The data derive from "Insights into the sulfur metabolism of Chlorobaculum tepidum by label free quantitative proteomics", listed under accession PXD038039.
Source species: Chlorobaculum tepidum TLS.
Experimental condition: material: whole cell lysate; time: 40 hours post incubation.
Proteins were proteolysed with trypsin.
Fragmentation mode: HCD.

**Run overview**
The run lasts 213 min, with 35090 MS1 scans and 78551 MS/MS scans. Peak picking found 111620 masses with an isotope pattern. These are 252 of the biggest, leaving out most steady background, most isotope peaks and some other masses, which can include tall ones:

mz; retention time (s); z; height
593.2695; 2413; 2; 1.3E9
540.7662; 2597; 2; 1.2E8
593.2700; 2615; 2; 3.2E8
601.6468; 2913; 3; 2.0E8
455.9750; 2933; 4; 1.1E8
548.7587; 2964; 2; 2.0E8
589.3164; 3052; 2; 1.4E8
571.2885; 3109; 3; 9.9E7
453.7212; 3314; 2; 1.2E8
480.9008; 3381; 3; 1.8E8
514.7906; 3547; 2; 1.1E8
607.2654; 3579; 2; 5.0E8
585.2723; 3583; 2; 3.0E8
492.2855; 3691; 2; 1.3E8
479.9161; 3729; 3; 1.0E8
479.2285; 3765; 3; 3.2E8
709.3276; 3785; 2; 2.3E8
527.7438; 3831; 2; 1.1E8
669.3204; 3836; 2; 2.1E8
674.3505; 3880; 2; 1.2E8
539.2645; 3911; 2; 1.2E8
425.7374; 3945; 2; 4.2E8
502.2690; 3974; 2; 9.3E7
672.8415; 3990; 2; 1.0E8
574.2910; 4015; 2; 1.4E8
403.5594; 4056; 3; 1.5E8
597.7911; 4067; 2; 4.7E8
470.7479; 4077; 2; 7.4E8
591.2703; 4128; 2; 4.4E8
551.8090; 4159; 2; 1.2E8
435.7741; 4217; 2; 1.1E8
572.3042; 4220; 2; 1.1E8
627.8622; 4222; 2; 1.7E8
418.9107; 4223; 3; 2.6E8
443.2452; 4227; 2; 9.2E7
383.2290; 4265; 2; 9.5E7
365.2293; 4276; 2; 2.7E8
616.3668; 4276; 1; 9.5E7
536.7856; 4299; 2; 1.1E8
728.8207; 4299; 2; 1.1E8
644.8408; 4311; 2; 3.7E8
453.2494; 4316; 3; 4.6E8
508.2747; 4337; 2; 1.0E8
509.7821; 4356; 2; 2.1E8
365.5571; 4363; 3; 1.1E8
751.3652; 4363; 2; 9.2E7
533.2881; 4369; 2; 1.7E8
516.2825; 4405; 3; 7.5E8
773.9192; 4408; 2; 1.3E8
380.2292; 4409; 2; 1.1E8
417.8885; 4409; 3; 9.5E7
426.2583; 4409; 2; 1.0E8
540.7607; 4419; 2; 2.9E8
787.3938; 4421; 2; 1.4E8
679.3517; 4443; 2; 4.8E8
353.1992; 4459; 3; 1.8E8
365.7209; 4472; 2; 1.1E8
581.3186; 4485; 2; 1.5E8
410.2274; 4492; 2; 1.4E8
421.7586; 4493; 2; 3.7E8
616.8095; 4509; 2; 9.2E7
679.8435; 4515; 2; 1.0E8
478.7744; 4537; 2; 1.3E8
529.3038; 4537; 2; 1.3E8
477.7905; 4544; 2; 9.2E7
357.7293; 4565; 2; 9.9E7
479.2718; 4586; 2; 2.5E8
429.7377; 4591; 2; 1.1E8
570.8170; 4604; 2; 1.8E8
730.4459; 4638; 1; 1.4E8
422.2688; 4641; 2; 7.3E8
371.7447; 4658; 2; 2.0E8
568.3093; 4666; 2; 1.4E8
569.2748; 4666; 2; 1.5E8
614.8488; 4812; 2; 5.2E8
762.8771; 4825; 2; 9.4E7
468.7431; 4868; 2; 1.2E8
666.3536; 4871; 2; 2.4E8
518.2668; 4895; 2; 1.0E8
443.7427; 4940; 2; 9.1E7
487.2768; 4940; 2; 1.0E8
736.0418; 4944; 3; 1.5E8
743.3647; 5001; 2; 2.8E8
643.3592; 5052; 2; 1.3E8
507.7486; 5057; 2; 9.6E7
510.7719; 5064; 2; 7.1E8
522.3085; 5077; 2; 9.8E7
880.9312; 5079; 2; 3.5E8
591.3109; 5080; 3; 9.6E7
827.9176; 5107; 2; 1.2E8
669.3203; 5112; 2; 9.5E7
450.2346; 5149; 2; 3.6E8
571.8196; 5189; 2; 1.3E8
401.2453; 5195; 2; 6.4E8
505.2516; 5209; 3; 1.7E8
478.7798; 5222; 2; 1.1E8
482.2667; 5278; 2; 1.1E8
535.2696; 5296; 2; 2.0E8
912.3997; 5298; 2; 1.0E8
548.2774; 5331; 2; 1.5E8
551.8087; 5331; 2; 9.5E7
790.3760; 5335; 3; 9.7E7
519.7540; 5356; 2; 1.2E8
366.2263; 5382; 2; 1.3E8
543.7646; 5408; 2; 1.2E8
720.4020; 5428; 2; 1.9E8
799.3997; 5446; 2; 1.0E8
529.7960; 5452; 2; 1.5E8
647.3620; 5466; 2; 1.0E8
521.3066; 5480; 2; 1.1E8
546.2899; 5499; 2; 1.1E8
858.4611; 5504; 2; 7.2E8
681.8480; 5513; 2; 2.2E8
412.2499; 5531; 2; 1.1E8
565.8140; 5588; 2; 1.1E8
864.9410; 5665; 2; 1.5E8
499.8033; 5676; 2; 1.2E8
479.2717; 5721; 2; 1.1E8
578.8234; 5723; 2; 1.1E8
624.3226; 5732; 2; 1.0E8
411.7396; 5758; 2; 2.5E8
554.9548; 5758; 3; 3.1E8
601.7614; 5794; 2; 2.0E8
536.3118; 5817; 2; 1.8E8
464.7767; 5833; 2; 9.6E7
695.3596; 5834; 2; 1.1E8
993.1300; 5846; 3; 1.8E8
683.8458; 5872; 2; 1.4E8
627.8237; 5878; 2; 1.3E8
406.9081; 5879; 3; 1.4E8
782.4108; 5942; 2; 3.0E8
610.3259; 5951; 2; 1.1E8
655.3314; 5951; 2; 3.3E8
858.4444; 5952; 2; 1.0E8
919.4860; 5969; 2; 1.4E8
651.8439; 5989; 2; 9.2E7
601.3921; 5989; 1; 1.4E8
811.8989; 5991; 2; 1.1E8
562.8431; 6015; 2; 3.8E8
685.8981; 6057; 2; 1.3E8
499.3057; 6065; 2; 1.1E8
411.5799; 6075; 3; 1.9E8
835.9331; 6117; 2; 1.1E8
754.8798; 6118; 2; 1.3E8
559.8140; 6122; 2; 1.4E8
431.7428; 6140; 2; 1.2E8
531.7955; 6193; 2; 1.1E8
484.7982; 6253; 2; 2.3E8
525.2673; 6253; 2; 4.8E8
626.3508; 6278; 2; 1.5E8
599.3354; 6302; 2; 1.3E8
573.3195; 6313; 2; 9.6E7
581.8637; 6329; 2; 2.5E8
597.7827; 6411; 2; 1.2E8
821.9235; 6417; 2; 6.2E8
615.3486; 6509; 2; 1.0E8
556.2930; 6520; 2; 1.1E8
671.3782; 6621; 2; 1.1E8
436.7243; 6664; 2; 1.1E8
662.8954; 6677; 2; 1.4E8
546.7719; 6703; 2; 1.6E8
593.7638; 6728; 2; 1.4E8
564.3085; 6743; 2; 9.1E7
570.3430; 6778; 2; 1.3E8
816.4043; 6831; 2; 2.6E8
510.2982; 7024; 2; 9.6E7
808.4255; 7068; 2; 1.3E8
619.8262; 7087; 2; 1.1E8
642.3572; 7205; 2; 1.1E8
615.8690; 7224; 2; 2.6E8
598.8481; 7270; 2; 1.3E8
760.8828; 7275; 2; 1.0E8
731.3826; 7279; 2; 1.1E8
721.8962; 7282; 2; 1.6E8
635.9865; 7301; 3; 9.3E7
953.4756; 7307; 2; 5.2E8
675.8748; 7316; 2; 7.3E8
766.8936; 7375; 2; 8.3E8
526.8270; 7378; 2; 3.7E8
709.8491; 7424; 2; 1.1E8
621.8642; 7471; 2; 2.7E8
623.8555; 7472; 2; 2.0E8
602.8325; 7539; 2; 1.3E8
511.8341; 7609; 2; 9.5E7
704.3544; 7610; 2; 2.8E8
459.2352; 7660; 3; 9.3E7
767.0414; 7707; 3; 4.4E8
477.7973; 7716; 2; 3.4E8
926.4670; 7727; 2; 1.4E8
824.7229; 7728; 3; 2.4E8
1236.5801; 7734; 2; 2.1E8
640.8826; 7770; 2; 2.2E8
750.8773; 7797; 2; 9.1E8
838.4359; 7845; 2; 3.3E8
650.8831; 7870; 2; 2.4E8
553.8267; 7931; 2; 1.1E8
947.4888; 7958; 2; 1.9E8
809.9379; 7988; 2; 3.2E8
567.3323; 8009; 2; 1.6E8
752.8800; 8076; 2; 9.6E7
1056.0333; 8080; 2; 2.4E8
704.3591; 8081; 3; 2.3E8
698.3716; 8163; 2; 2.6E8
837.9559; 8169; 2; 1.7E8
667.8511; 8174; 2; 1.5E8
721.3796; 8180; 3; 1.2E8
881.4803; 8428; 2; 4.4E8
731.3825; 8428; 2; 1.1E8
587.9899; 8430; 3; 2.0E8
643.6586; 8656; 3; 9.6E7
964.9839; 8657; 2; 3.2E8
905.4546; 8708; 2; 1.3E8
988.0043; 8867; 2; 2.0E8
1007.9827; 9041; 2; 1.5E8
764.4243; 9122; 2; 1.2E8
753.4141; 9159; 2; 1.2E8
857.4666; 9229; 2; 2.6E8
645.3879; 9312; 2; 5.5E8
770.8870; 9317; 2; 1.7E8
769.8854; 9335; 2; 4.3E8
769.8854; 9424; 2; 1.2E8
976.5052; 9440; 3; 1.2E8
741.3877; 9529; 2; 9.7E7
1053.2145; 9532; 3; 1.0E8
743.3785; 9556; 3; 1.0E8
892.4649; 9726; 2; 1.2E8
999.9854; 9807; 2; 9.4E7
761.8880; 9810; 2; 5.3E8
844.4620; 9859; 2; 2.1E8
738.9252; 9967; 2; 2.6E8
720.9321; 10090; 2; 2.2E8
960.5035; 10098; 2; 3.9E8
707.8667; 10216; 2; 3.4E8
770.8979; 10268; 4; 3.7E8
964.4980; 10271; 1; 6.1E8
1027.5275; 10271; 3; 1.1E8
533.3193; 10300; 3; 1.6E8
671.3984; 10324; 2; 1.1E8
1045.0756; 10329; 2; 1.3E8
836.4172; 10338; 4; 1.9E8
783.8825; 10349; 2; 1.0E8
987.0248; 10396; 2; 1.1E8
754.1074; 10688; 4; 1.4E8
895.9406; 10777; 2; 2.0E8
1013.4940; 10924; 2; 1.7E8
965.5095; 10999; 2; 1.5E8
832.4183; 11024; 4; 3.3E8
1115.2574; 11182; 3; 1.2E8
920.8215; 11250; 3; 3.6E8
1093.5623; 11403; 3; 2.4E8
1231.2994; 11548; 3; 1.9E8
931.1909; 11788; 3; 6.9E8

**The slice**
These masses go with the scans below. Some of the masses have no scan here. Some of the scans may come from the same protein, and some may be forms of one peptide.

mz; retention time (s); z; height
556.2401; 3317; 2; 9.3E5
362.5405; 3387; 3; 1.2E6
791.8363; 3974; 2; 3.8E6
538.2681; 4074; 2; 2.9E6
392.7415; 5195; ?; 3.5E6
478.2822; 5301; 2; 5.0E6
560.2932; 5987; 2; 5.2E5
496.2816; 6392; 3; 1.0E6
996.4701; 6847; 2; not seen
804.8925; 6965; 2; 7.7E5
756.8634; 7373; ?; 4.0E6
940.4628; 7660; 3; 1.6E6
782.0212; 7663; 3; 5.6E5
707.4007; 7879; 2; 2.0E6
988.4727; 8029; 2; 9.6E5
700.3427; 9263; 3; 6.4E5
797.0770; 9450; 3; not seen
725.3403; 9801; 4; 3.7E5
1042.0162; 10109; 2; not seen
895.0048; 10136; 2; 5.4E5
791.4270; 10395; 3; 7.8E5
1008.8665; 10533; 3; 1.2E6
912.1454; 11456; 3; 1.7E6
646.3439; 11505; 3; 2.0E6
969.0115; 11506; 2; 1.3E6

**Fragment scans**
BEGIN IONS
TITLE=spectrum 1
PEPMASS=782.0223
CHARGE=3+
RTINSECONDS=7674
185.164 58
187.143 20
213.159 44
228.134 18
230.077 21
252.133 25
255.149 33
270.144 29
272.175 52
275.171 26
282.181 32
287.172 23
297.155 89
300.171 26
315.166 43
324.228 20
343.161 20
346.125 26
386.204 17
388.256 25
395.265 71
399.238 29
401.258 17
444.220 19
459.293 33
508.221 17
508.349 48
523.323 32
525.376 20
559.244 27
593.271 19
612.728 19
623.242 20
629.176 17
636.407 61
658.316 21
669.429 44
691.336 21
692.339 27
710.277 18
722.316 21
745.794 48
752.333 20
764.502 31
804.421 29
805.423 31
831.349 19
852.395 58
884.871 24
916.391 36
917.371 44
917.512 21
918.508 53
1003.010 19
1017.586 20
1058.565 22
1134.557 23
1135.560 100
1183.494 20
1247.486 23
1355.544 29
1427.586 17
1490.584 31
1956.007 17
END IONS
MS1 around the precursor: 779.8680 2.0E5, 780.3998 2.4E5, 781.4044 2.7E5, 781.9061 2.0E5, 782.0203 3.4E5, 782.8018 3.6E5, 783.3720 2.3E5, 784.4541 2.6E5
Hits: {"VLWLGDGIAGDDTDGHVDDM[Oxidation]AR": "90%"}
From: Agmatine deiminase (CT1508, Q8KCB6)
Fragment annotation:
a2: 185.164
b2: 213.159
GDG internal: 230.077
LGDG internal: 343.161
b3: 399.238
y4-CH4SO: 444.220
y4: 508.221
y5-CH4SO: 559.244
y5: 623.242
y6-CH4SO: 658.316
y13²⁺: 710.277
y6: 722.316
y14²⁺: 745.794
b17-H2O²⁺: 852.395
y8: 916.391
y11-CH4SO: 1183.494
y11: 1247.486
y13-CH4SO: 1355.544
y14: 1490.584

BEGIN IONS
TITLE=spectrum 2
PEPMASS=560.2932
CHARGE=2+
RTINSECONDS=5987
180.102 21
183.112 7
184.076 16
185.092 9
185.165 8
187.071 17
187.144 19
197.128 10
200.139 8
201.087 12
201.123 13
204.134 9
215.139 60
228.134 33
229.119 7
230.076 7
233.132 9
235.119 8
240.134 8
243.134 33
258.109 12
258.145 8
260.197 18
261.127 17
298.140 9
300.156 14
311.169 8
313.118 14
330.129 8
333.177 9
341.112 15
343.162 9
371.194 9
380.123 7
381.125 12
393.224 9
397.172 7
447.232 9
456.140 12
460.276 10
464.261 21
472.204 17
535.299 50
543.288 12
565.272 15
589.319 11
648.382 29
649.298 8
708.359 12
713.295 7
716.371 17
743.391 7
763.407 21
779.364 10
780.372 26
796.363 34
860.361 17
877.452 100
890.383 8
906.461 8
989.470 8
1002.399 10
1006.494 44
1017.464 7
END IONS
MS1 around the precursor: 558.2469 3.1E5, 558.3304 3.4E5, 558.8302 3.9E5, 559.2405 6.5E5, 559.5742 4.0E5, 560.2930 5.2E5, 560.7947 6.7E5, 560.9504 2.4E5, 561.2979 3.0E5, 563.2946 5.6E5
Hits: {"IENDLAAFAR": "99%"}
From: NfeD protein (nfeD, Q8KE94)
Fragment annotation:
a2: 215.139
b2: 243.134
DLA internal: 300.156
NDL internal: 343.162
DLAA internal: 371.194
y3: 393.224
y4-NH3: 447.232
y4: 464.261
b4: 472.204
y5: 535.299
y6: 648.382
y7: 763.407
y8: 877.452
y9-NH3: 989.470
y9: 1006.494

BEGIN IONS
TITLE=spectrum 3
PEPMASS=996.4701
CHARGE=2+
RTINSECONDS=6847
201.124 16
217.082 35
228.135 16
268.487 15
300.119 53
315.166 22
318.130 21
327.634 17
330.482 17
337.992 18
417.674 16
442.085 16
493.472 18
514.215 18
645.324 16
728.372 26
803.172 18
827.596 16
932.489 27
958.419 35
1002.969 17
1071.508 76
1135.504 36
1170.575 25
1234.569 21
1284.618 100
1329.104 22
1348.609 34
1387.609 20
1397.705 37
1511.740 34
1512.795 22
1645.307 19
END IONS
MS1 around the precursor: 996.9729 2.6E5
Hits: {"SETVNINVLDDAM[Oxidation]EAQAR": "90%"}
From: Agmatine deiminase (CT1508, Q8KCB6)
Fragment annotation:
b2: 217.082
b3-H2O: 300.119
TVN internal: 315.166
b3: 318.130
b5-NH3: 514.215
y7-CH4SO: 728.372
y9-CH4SO: 958.419
y10-CH4SO: 1071.508
y10: 1135.504
y11-CH4SO: 1170.575
y11: 1234.569
y12-CH4SO: 1284.618
y12: 1348.609
y13-CH4SO: 1397.705
y14-CH4SO: 1511.740

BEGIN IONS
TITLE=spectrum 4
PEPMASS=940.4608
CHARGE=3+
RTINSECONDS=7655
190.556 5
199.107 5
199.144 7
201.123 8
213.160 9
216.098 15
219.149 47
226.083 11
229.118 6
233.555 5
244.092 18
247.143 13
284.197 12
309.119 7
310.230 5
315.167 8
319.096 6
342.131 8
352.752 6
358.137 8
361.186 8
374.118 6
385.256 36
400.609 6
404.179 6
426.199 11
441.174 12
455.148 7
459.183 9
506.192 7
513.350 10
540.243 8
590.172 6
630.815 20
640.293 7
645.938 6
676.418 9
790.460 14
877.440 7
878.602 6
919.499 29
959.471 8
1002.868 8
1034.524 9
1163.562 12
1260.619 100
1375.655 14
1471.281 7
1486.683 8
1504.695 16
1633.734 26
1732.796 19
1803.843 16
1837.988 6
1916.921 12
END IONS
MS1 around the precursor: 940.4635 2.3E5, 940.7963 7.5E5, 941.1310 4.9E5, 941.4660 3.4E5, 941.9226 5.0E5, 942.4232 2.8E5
Hits: {"FVNENTVVIAVEEDPEDENYKPLR": "99%"}
From: Agmatine deiminase (CT1508, Q8KCB6)
Fragment annotation:
VV internal: 199.144
TV internal: 201.123
VI internal: 213.160
NT internal: 216.098
a2: 219.149
NE-H2O internal: 226.083
VE internal: 229.118
NE internal: 244.092
b2: 247.143
VIA internal: 284.197
NTV internal: 315.167
EDP internal: 342.131
NEN internal: 358.137
b3: 361.186
EED internal: 374.118
y3: 385.256
NENT internal: 459.183
y4: 513.350
y10²⁺: 630.815
y5: 676.418
y6: 790.460
y7: 919.499
y8: 1034.524
y9: 1163.562
y10: 1260.619
y11: 1375.655
y12-H2O: 1486.683
y12: 1504.695
y13: 1633.734
y14: 1732.796
y15: 1803.843
y16: 1916.921

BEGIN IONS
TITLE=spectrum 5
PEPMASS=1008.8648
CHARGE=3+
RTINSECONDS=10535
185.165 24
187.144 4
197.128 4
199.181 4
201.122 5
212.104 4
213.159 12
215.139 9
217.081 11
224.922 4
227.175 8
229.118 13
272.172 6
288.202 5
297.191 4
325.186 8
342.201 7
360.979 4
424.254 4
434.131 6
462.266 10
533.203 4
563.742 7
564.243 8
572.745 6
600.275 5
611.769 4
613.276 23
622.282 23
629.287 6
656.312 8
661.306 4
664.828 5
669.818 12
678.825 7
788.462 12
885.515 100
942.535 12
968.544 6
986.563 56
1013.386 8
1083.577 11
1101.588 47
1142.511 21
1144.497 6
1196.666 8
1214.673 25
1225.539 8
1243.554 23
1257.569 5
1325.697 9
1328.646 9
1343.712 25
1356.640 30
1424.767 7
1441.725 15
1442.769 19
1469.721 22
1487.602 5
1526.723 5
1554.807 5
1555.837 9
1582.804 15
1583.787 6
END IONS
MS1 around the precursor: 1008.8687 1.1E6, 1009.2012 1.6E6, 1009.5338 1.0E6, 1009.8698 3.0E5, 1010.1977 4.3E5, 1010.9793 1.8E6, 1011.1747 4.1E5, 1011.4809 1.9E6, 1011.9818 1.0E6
Hits: {"VLDEANRDNDTLLLVELDTPGGLVSSLR": "99%"}
From: NfeD protein (nfeD, Q8KE94)
Fragment annotation:
a2: 185.165
TL-CO internal: 187.144
TL-H2O internal: 197.128
LL-CO internal: 199.181
SL internal: 201.122
PGG internal: 212.104
b2: 213.159
TL internal: 215.139
DT internal: 217.081
LL internal: 227.175
LD internal: 229.118
y2: 288.202
PGGL internal: 325.186
LVE internal: 342.201
PGGLV internal: 424.254
y4: 462.266
b11-H2O²⁺: 613.276
b11²⁺: 622.282
b12-H2O²⁺: 669.818
b12²⁺: 678.825
y8: 788.462
y9: 885.515
y10-H2O: 968.544
y10: 986.563
y11-H2O: 1083.577
y11: 1101.588
b10: 1142.511
y12-H2O: 1196.666
y12: 1214.673
b11-H2O: 1225.539
b11: 1243.554
a12: 1328.646
y13: 1343.712
b12: 1356.640
y14-H2O: 1424.767
a13: 1441.725
b13: 1469.721
a14: 1554.807
b14: 1582.804

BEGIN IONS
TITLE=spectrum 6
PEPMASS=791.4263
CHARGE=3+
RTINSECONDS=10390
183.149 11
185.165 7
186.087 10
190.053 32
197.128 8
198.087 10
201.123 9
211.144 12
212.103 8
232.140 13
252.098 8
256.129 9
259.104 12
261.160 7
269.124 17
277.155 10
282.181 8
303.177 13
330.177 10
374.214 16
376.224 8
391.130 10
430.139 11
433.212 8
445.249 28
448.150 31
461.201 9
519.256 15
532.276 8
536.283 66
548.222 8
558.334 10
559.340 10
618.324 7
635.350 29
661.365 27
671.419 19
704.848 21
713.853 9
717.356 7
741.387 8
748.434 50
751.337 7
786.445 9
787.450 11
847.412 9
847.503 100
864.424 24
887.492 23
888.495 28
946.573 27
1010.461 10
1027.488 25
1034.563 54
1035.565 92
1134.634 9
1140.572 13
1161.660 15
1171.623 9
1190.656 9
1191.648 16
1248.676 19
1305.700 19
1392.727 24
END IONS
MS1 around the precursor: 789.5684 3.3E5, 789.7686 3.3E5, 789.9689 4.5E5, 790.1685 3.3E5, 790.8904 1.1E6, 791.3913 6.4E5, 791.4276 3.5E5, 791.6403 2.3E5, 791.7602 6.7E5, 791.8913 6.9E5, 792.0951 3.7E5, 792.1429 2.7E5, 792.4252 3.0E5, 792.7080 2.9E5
Hits: {"LPASYANFYIANTVVLVPTYR": "99%"}
From: Agmatine deiminase (CT1508, Q8KCB6)
Fragment annotation:
a2: 183.149
b2: 211.144
PAS internal: 256.129
b3: 282.181
y4-NH3: 519.256
b5: 532.276
y4: 536.283
y5-NH3: 618.324
y5: 635.350
b7: 717.356
y6: 748.434
y7: 847.503
b8: 864.424
y8: 946.573
b9-NH3: 1010.461
b9: 1027.488
b10: 1140.572
y10: 1161.660

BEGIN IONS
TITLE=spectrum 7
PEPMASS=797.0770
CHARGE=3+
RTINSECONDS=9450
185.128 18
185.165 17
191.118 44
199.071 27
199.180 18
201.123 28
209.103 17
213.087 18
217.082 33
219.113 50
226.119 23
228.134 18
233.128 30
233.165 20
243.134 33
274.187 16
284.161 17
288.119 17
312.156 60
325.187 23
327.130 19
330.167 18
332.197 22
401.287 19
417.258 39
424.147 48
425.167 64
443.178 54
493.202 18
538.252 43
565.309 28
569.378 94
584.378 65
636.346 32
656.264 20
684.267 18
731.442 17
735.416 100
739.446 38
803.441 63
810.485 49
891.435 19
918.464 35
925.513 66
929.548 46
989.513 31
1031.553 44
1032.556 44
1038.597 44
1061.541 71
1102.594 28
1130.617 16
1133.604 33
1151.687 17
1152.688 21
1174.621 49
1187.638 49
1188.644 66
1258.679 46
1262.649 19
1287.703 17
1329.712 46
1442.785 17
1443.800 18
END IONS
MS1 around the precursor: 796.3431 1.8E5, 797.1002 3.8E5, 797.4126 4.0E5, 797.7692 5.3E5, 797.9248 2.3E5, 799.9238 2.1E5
Hits: {"ESIASTASEALAAGVIDTVADNRK": "90%"}
From: NfeD protein (nfeD, Q8KE94)
Fragment annotation:
b2-H2O: 199.071
b2: 217.082
AGV internal: 228.134
ASE internal: 288.119
b3-H2O: 312.156
b3: 330.167
y3: 417.258
y7: 803.441
y8: 918.464
y9: 1031.553
y9 13C: 1032.556
y10: 1130.617
y11: 1187.638
y11 13C: 1188.644
y12: 1258.679
y13: 1329.712
y14: 1442.785
y14 13C: 1443.800
Apparently also in the isolation window: GITNLHVPNDIIIDASM[Oxidation]PVVVR/3 at m/z 797.10, with y2 274.187, y5 569.378, b6 636.346, b7 735.416, y9 989.513, b10 1061.541, y10 1102.594, b11 1174.621, b12 1287.703

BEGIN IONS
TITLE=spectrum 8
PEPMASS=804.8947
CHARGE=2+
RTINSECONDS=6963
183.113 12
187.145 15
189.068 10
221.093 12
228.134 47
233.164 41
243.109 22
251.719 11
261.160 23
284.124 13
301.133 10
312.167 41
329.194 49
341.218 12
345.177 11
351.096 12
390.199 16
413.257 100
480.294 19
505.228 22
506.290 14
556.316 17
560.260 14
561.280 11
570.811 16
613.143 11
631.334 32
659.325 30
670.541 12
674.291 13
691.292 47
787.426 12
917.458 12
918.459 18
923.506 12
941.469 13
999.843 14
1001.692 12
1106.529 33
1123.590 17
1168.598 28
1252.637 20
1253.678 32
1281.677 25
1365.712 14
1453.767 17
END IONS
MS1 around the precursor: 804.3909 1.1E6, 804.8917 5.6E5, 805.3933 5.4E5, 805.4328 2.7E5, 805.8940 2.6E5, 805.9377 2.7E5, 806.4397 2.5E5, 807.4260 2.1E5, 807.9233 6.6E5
Hits: no confident match

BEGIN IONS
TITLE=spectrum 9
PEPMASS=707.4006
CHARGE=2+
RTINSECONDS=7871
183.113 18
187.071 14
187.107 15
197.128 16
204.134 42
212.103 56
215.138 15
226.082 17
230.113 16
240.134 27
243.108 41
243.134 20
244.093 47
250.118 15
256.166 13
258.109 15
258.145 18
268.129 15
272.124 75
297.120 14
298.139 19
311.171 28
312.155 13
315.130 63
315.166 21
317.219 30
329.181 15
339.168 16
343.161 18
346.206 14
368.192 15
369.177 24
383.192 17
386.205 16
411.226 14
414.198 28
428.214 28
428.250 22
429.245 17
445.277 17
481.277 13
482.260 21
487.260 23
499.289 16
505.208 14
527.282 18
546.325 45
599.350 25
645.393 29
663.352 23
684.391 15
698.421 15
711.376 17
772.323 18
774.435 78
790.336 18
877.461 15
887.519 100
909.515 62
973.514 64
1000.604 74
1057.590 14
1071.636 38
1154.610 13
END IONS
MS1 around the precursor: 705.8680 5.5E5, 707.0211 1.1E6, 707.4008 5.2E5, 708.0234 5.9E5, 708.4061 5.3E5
Hits: {"VGDAALLEVTQIGK": "99%"}
From: MOSC domain-containing protein (CT1334, Q8KCS9)
Fragment annotation:
y2-NH3: 187.107
y2: 204.134
GDA internal: 244.093
AAL internal: 256.166
DAA internal: 258.109
b3: 272.124
VTQ-H2O internal: 311.171
GDAA internal: 315.130
a4: 315.166
y3: 317.219
VTQ internal: 329.181
b4: 343.161
a5: 386.205
b5: 414.198
y4-NH3: 428.250
y4: 445.277
a6: 499.289
b6: 527.282
y5: 546.325
y6: 645.393
y7: 774.435
y8: 887.519
y9: 1000.604
y10: 1071.636
Apparently also in the isolation window: NGAFDPSTIGSVPNVGLM[Oxidation]AQK/3 at m/z 707.02, with b3 243.108, y3 346.206, b5 505.208, y6 663.352, b8 790.336, y9 973.514

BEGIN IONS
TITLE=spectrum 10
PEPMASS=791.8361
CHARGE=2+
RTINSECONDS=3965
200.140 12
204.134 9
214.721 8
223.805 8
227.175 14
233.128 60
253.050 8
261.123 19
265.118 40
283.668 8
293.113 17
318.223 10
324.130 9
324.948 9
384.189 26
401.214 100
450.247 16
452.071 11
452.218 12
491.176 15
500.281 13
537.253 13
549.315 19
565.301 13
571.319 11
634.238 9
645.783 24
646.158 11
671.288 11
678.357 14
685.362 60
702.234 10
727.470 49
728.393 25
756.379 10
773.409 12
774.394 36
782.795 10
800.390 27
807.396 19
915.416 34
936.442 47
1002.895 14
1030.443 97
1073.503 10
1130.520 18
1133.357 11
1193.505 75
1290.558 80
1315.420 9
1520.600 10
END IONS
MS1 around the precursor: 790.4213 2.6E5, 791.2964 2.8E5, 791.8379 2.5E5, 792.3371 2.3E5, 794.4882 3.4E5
Hits: {"YEPYDDDNAVPER": "99%"}
From: Agmatine deiminase (CT1508, Q8KCB6)
Fragment annotation:
PY-CO internal: 233.128
PY internal: 261.123
a2: 265.118
b2: 293.113
y3-NH3: 384.189
y3: 401.214
PYDD internal: 491.176
y4: 500.281
y5: 571.319
y11²⁺: 645.783
y6: 685.362
y7: 800.390
y8: 915.416
y9: 1030.443
y10: 1193.505
y11: 1290.558

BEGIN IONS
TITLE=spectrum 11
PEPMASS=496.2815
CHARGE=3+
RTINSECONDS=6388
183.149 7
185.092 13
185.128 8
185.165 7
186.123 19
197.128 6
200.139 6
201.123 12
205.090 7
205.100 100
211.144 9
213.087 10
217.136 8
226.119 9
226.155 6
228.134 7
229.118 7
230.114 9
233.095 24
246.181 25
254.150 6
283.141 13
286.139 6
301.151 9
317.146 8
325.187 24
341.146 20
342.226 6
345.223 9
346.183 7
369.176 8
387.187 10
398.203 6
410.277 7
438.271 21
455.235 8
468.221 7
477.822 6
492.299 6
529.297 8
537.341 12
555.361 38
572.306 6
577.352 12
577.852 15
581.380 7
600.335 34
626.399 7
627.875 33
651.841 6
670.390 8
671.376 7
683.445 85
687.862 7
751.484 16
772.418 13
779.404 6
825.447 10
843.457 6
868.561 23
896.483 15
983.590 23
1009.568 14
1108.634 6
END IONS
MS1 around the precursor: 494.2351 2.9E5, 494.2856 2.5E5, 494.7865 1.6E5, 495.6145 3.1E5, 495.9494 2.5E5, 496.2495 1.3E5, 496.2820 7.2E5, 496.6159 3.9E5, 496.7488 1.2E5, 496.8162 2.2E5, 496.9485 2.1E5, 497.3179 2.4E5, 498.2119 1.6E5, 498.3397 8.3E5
Hits: {"TMTGLDGKPLNIVK": "90%"}
From: Agmatine deiminase (CT1508, Q8KCB6)
Fragment annotation:
a2: 205.100
b2: 233.095
y2: 246.181
GLD internal: 286.139
DGK internal: 301.151
PLN internal: 325.187
y6²⁺: 342.226
TGLD internal: 387.187
DGKP internal: 398.203
PLNI internal: 438.271
y9²⁺: 492.299
PLNIV internal: 537.341
y11²⁺: 577.352
y11²⁺ 13C: 577.852
y12²⁺: 627.875
y6: 683.445
y8: 868.561
y9: 983.590

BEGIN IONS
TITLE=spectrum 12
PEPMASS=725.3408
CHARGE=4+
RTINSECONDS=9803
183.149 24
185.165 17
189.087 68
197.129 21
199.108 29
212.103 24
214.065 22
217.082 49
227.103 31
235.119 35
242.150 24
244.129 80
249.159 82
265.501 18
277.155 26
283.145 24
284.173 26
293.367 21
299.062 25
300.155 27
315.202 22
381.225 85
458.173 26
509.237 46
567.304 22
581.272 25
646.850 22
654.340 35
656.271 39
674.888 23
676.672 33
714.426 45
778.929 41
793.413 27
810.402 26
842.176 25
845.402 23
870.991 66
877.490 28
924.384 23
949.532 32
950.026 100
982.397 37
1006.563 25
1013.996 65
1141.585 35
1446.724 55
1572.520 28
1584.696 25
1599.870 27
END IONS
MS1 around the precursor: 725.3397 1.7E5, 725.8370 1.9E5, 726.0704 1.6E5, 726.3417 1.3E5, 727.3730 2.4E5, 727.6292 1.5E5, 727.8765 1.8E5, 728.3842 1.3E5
Hits: {"SEPTYFM[Oxidation]PPEWAPHASTWLSWPHK": "90%"}
From: Agmatine deiminase (CT1508, Q8KCB6)
Fragment annotation:
a2: 189.087
b2: 217.082
y2: 284.173
y3: 381.225
YFM[Oxidation] internal: 458.173
PTYF internal: 509.237
y4: 567.304
PPEWA internal: 581.272
y5: 654.340
PTYFM[Oxidation] internal: 656.271
y17²⁺: 1013.996
y9: 1141.585
y12: 1446.724

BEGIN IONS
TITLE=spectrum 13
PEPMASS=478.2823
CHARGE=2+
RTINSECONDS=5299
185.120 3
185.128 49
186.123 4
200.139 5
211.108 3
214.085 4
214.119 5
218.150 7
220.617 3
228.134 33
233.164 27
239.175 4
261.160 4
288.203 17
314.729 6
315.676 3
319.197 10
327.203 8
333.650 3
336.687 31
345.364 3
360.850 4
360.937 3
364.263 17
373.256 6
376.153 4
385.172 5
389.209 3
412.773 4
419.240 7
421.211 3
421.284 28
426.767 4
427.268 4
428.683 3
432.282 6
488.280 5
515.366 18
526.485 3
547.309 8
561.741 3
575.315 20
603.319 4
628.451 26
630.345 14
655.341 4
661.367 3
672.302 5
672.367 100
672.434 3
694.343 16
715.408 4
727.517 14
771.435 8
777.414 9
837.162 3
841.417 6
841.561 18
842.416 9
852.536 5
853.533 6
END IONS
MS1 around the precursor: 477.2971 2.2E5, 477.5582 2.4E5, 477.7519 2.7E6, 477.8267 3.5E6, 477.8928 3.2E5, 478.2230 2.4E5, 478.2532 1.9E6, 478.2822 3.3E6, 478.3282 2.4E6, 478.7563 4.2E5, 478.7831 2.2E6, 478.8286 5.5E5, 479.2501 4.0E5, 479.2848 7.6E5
Hits: {"LAVPSAELR": "99%"}
From: MOSC domain-containing protein (CT1334, Q8KCS9)
Fragment annotation:
b2: 185.128
y2: 288.203
y6²⁺: 336.687
PSAE internal: 385.172
y4: 488.280
y5: 575.315
y6-NH3: 655.341
y6: 672.367
y7: 771.435
Apparently also in the isolation window: LFM[Oxidation]DITAK/2 at m/z 477.75, with y2 218.150, b2 261.160, y3 319.197, y4 432.282, y5 547.309, y6 694.343, y7 841.417

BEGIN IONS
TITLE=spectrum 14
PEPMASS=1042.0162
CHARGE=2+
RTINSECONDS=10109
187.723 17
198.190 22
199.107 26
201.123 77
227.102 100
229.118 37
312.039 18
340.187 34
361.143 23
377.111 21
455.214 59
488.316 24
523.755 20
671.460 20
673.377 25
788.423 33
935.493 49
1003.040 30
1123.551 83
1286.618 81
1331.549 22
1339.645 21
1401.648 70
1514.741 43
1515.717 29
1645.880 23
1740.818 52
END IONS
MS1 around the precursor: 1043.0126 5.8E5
Hits: {"EVLPELDYGMFGENLVTR picked at isotope +1": "99%"}
From: MOSC domain-containing protein (CT1334, Q8KCS9)
Fragment annotation:
PE-CO internal: 199.107
a2: 201.123
PE internal: 227.102
b2: 229.118
LPE internal: 340.187
PELD internal: 455.214
y4: 488.316
y7: 788.423
y8: 935.493
y10: 1123.551
y11: 1286.618
y12: 1401.648
y13: 1514.741
y15: 1740.818

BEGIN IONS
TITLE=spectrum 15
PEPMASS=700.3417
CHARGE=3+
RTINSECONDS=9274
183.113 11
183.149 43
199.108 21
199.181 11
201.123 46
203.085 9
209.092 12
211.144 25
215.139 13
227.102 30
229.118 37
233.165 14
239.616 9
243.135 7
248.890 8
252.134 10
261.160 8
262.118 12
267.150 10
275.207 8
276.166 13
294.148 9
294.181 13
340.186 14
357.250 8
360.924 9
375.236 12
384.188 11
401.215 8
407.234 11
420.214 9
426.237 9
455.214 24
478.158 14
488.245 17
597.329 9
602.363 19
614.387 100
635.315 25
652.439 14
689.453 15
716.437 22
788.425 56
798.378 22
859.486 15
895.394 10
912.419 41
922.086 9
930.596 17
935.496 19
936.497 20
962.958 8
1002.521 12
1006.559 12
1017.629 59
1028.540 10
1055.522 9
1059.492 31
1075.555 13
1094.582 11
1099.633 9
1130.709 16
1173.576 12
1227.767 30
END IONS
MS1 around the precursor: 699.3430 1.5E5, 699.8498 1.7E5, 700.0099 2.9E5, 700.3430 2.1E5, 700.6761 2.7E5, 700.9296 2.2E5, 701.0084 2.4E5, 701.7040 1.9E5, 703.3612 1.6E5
Hits: {"EVLPELDYGM[Oxidation]FGENLVTR picked at isotope +1": "80%", "other": "20%"}
From: MOSC domain-containing protein (CT1334, Q8KCS9), if the peptide is right
Fragment annotation:
a2: 201.123
b2: 229.118
y2: 276.166
y3: 375.236
y5: 602.363
y7: 788.425
y8: 935.496
y8 13C: 936.497
y10-CH4SO: 1075.555

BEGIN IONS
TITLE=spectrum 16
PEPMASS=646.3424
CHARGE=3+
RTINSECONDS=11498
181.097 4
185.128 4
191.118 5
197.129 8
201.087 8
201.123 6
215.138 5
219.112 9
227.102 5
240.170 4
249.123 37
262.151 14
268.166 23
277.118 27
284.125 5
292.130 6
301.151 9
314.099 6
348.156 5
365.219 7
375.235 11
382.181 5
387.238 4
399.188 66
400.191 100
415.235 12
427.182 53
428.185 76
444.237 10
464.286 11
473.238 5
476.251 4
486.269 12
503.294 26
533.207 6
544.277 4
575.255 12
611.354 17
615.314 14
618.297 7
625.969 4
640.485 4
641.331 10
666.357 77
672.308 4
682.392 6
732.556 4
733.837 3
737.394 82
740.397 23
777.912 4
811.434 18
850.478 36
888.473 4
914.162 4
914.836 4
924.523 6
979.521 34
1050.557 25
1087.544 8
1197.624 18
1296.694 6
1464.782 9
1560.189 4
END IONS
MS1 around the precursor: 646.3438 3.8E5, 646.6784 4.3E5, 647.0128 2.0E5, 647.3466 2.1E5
Hits: {"FEPVPAVFAELAYQLSR": "99%"}
From: Agmatine deiminase (CT1508, Q8KCB6)
Fragment annotation:
LA internal: 185.128
FA-CO internal: 191.118
PV internal: 197.129
AE internal: 201.087
LS internal: 201.123
FA internal: 219.112
EP internal: 227.102
a2: 249.123
y2: 262.151
VPA internal: 268.166
b2: 277.118
YQ internal: 292.130
FAE internal: 348.156
PVPA internal: 365.219
y3: 375.235
PAVF internal: 415.235
PVPAV internal: 464.286
b4: 473.238
LAYQ internal: 476.251
y4-NH3: 486.269
y4: 503.294
PVPAVF internal: 611.354
PAVFAE internal: 615.314
b6: 641.331
y5: 666.357
y6: 737.394
b7: 740.397
y7: 850.478
y8: 979.521
y9: 1050.557
b10: 1087.544
y10: 1197.624
y11: 1296.694
y13: 1464.782

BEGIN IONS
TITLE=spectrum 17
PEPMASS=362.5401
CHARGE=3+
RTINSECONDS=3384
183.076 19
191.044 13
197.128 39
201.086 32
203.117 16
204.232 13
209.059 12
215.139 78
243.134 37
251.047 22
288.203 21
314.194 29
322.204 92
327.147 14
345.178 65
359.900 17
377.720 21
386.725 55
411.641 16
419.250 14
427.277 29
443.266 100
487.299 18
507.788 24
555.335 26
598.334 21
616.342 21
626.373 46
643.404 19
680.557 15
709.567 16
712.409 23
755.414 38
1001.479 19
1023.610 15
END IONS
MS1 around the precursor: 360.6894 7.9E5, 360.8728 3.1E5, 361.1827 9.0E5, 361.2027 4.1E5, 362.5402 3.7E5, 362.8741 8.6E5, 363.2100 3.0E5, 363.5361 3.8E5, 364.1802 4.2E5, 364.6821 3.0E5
Hits: {"AEIEAQLRR": "99%"}
From: Agmatine deiminase (CT1508, Q8KCB6)
Fragment annotation:
b2-H2O: 183.076
b2: 201.086
EI-CO internal: 215.139
EI internal: 243.134
y2-NH3: 314.194
y5²⁺: 322.204
y6-H2O²⁺: 377.720
y6²⁺: 386.725
y3-NH3: 427.277
y7²⁺: 443.266
y8²⁺: 507.788
y4-NH3: 555.335
y5-NH3: 626.373
y5: 643.404
y6-NH3: 755.414

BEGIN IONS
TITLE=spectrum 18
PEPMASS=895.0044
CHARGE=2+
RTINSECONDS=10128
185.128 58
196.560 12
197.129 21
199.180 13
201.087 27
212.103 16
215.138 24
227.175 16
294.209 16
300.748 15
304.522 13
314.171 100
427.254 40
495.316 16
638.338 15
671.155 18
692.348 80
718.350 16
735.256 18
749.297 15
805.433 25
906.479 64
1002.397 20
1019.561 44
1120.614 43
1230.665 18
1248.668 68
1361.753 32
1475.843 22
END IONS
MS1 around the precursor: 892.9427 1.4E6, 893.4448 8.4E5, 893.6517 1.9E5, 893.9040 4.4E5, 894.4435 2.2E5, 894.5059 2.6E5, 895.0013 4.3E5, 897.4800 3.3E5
Hits: {"IAELLQTITIGFQGQR picked at isotope +1": "90%"}
From: Cytidylate kinase (cmk, Q8KFN6)
Fragment annotation:
b2: 185.128
TI-H2O internal: 197.129
LL-CO internal: 199.180
AE internal: 201.087
TI internal: 215.138
LL internal: 227.175
b3: 314.171
b4: 427.254
y6: 692.348
y7: 805.433
y8: 906.479
y9: 1019.561
y10: 1120.614
y11-H2O: 1230.665
y11: 1248.668
y12: 1361.753

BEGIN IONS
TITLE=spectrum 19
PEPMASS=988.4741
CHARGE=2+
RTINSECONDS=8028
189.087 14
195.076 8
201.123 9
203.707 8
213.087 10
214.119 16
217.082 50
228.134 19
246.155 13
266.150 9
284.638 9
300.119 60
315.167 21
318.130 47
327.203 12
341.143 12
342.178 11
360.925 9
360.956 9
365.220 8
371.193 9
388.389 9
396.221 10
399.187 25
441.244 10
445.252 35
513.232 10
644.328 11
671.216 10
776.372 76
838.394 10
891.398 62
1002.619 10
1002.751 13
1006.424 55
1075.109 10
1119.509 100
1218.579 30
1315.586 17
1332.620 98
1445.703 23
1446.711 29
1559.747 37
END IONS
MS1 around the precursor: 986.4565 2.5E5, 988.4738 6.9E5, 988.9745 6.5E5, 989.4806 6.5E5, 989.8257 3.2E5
Relative to scan 3, this peptide measures about 15.99 Da lighter. Recurring here: that scan's b2 and b3. Moved by the same mass: that scan's y10 to 1119.509, y11 to 1218.579, y12 to 1332.620.
Hits: {"SETVNINVLDDAMEAQAR": "99%"}
From: Agmatine deiminase (CT1508, Q8KCB6)
Fragment annotation:
a2: 189.087
TV internal: 201.123
VN internal: 214.119
b2: 217.082
NI internal: 228.134
y2: 246.155
b3-H2O: 300.119
TVN internal: 315.167
b3: 318.130
VNI internal: 327.203
NIN internal: 342.178
b4-H2O: 399.187
VNIN internal: 441.244
y4: 445.252
b5-H2O: 513.232
b6: 644.328
y7: 776.372
y8: 891.398
y9: 1006.424
y10: 1119.509
y11: 1218.579
y12-NH3: 1315.586
y12: 1332.620
y13: 1445.703
y13 13C: 1446.711
y14: 1559.747

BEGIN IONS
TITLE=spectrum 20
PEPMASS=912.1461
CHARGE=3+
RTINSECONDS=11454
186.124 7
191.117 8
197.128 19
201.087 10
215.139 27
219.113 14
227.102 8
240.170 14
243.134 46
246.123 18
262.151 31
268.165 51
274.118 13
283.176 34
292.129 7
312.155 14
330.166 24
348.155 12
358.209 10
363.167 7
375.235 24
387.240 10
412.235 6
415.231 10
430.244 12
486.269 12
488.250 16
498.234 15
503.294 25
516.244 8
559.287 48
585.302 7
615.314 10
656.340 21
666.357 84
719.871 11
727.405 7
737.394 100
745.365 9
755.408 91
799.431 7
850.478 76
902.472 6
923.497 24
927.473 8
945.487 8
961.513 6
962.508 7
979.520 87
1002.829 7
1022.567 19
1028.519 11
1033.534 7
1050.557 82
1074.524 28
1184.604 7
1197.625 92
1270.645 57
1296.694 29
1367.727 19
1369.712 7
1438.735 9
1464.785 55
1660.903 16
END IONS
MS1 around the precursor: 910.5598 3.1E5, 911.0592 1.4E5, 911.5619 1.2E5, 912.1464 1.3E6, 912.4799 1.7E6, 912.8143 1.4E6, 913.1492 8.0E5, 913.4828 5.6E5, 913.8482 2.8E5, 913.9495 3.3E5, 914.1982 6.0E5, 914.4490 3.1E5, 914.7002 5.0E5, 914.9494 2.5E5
Against scan 16, the neutral mass is about 797.41 Da heavier. The peaks in common include that scan's y5, y6, y7, y8, y9, y10, y11 and y13. Moved by the same mass: that scan's b2 to 1074.524 (b9 here), b4 to 1270.645 (b11 here), b6 to 1438.735 (b13 here).
Hits: {"LESWPGKFEPVPAVFAELAYQLSR": "99%"}
From: Agmatine deiminase (CT1508, Q8KCB6)
Fragment annotation:
GK internal: 186.124
FA-CO internal: 191.117
PV internal: 197.128
AE internal: 201.087
a2: 215.139
FA internal: 219.113
EP internal: 227.102
b2: 243.134
SW-CO internal: 246.123
y2: 262.151
VPA internal: 268.165
SW internal: 274.118
PGK internal: 283.176
YQ internal: 292.129
b3-H2O: 312.155
b3: 330.166
FAE internal: 348.155
y3-NH3: 358.209
AYQ internal: 363.167
y3: 375.235
PAVF internal: 415.231
PGKF internal: 430.244
y4-NH3: 486.269
a4: 488.250
b4-H2O: 498.234
y4: 503.294
b4: 516.244
PGKFE internal: 559.287
PAVFAE internal: 615.314
PGKFEP internal: 656.340
y5: 666.357
b13²⁺: 719.871
y6: 737.394
y7: 850.478
b8-H2O: 927.473
b8: 945.487
y8-H2O: 961.513
y8-H2O 13C: 962.508
y8: 979.520
y9-NH3: 1033.534
y9: 1050.557
b9: 1074.524
y10: 1197.625
b11: 1270.645
y11: 1296.694
y12: 1367.727
b13: 1438.735
y13: 1464.785
y15: 1660.903

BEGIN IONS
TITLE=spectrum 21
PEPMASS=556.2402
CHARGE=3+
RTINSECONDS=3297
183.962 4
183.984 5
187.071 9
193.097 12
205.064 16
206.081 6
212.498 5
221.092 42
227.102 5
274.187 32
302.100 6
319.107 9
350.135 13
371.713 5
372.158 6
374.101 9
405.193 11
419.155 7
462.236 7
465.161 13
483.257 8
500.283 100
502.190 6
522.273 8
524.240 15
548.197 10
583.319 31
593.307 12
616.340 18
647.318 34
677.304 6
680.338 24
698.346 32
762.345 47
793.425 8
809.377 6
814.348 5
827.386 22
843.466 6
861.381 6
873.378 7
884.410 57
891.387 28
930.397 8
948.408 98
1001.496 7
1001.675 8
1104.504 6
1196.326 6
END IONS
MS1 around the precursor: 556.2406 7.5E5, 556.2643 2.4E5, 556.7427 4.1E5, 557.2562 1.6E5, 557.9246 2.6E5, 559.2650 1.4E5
Hits: none found
Several fragments fit a peptide of similar m/z: YGEDM[Oxidation]PEVR/2 at m/z 556.24, with b2 221.092, y2 274.187, b3 350.135, b4 465.161, y4 500.283, y5 647.318, y6 762.345, y7 891.387, y8 948.408

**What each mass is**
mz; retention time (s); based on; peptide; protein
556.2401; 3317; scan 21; unknown; -
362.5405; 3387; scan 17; AEIEAQLRR; Agmatine deiminase (Q8KCB6)
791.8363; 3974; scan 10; YEPYDDDNAVPER; Agmatine deiminase (Q8KCB6)
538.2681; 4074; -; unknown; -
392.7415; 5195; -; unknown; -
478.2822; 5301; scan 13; LAVPSAELR; MOSC domain-containing protein (Q8KCS9)
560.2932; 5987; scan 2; IENDLAAFAR; nfeD
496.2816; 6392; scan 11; TMTGLDGKPLNIVK; Agmatine deiminase (Q8KCB6)
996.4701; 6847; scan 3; SETVNINVLDDAM[Oxidation]EAQAR; Agmatine deiminase (Q8KCB6)
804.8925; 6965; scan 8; unknown; -
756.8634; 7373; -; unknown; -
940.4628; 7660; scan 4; FVNENTVVIAVEEDPEDENYKPLR; Agmatine deiminase (Q8KCB6)
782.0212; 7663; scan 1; VLWLGDGIAGDDTDGHVDDM[Oxidation]AR; Agmatine deiminase (Q8KCB6)
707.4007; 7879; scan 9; VGDAALLEVTQIGK; MOSC domain-containing protein (Q8KCS9)
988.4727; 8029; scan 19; SETVNINVLDDAMEAQAR; Agmatine deiminase (Q8KCB6)
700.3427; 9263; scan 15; EVLPELDYGM[Oxidation]FGENLVTR picked at isotope +1 (uncertain); MOSC domain-containing protein (Q8KCS9), if the peptide is right
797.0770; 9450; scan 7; ESIASTASEALAAGVIDTVADNRK; nfeD
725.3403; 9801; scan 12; SEPTYFM[Oxidation]PPEWAPHASTWLSWPHK; Agmatine deiminase (Q8KCB6)
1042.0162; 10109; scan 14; EVLPELDYGMFGENLVTR picked at isotope +1; MOSC domain-containing protein (Q8KCS9)
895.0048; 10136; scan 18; IAELLQTITIGFQGQR picked at isotope +1; cmk
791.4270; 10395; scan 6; LPASYANFYIANTVVLVPTYR; Agmatine deiminase (Q8KCB6)
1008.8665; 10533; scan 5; VLDEANRDNDTLLLVELDTPGGLVSSLR; nfeD
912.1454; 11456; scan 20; LESWPGKFEPVPAVFAELAYQLSR; Agmatine deiminase (Q8KCB6)
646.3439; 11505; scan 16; FEPVPAVFAELAYQLSR; Agmatine deiminase (Q8KCB6)
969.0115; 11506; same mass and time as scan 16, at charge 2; FEPVPAVFAELAYQLSR; Agmatine deiminase (Q8KCB6)

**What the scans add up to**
- Scans 1, 3, 4, 6, 10, 11, 12, 16, 17, 19 and 20: 10 peptides of Agmatine deiminase (CT1508, Q8KCB6). These scans cover residues 2-67, 127-139, 187-195, 202-247, 255-268 and 282-302 of its 347 residues.
- Scans 2, 5 and 7: 3 peptides of NfeD protein (nfeD, Q8KE94). These scans cover residues 51-78, 146-155 and 174-197 of its 437 residues.
- Scans 9, 13 and 14: 3 peptides of MOSC domain-containing protein (CT1334, Q8KCS9). These scans cover residues 18-26, 57-74 and 89-102 of its 152 residues. Scan 15 may belong here too.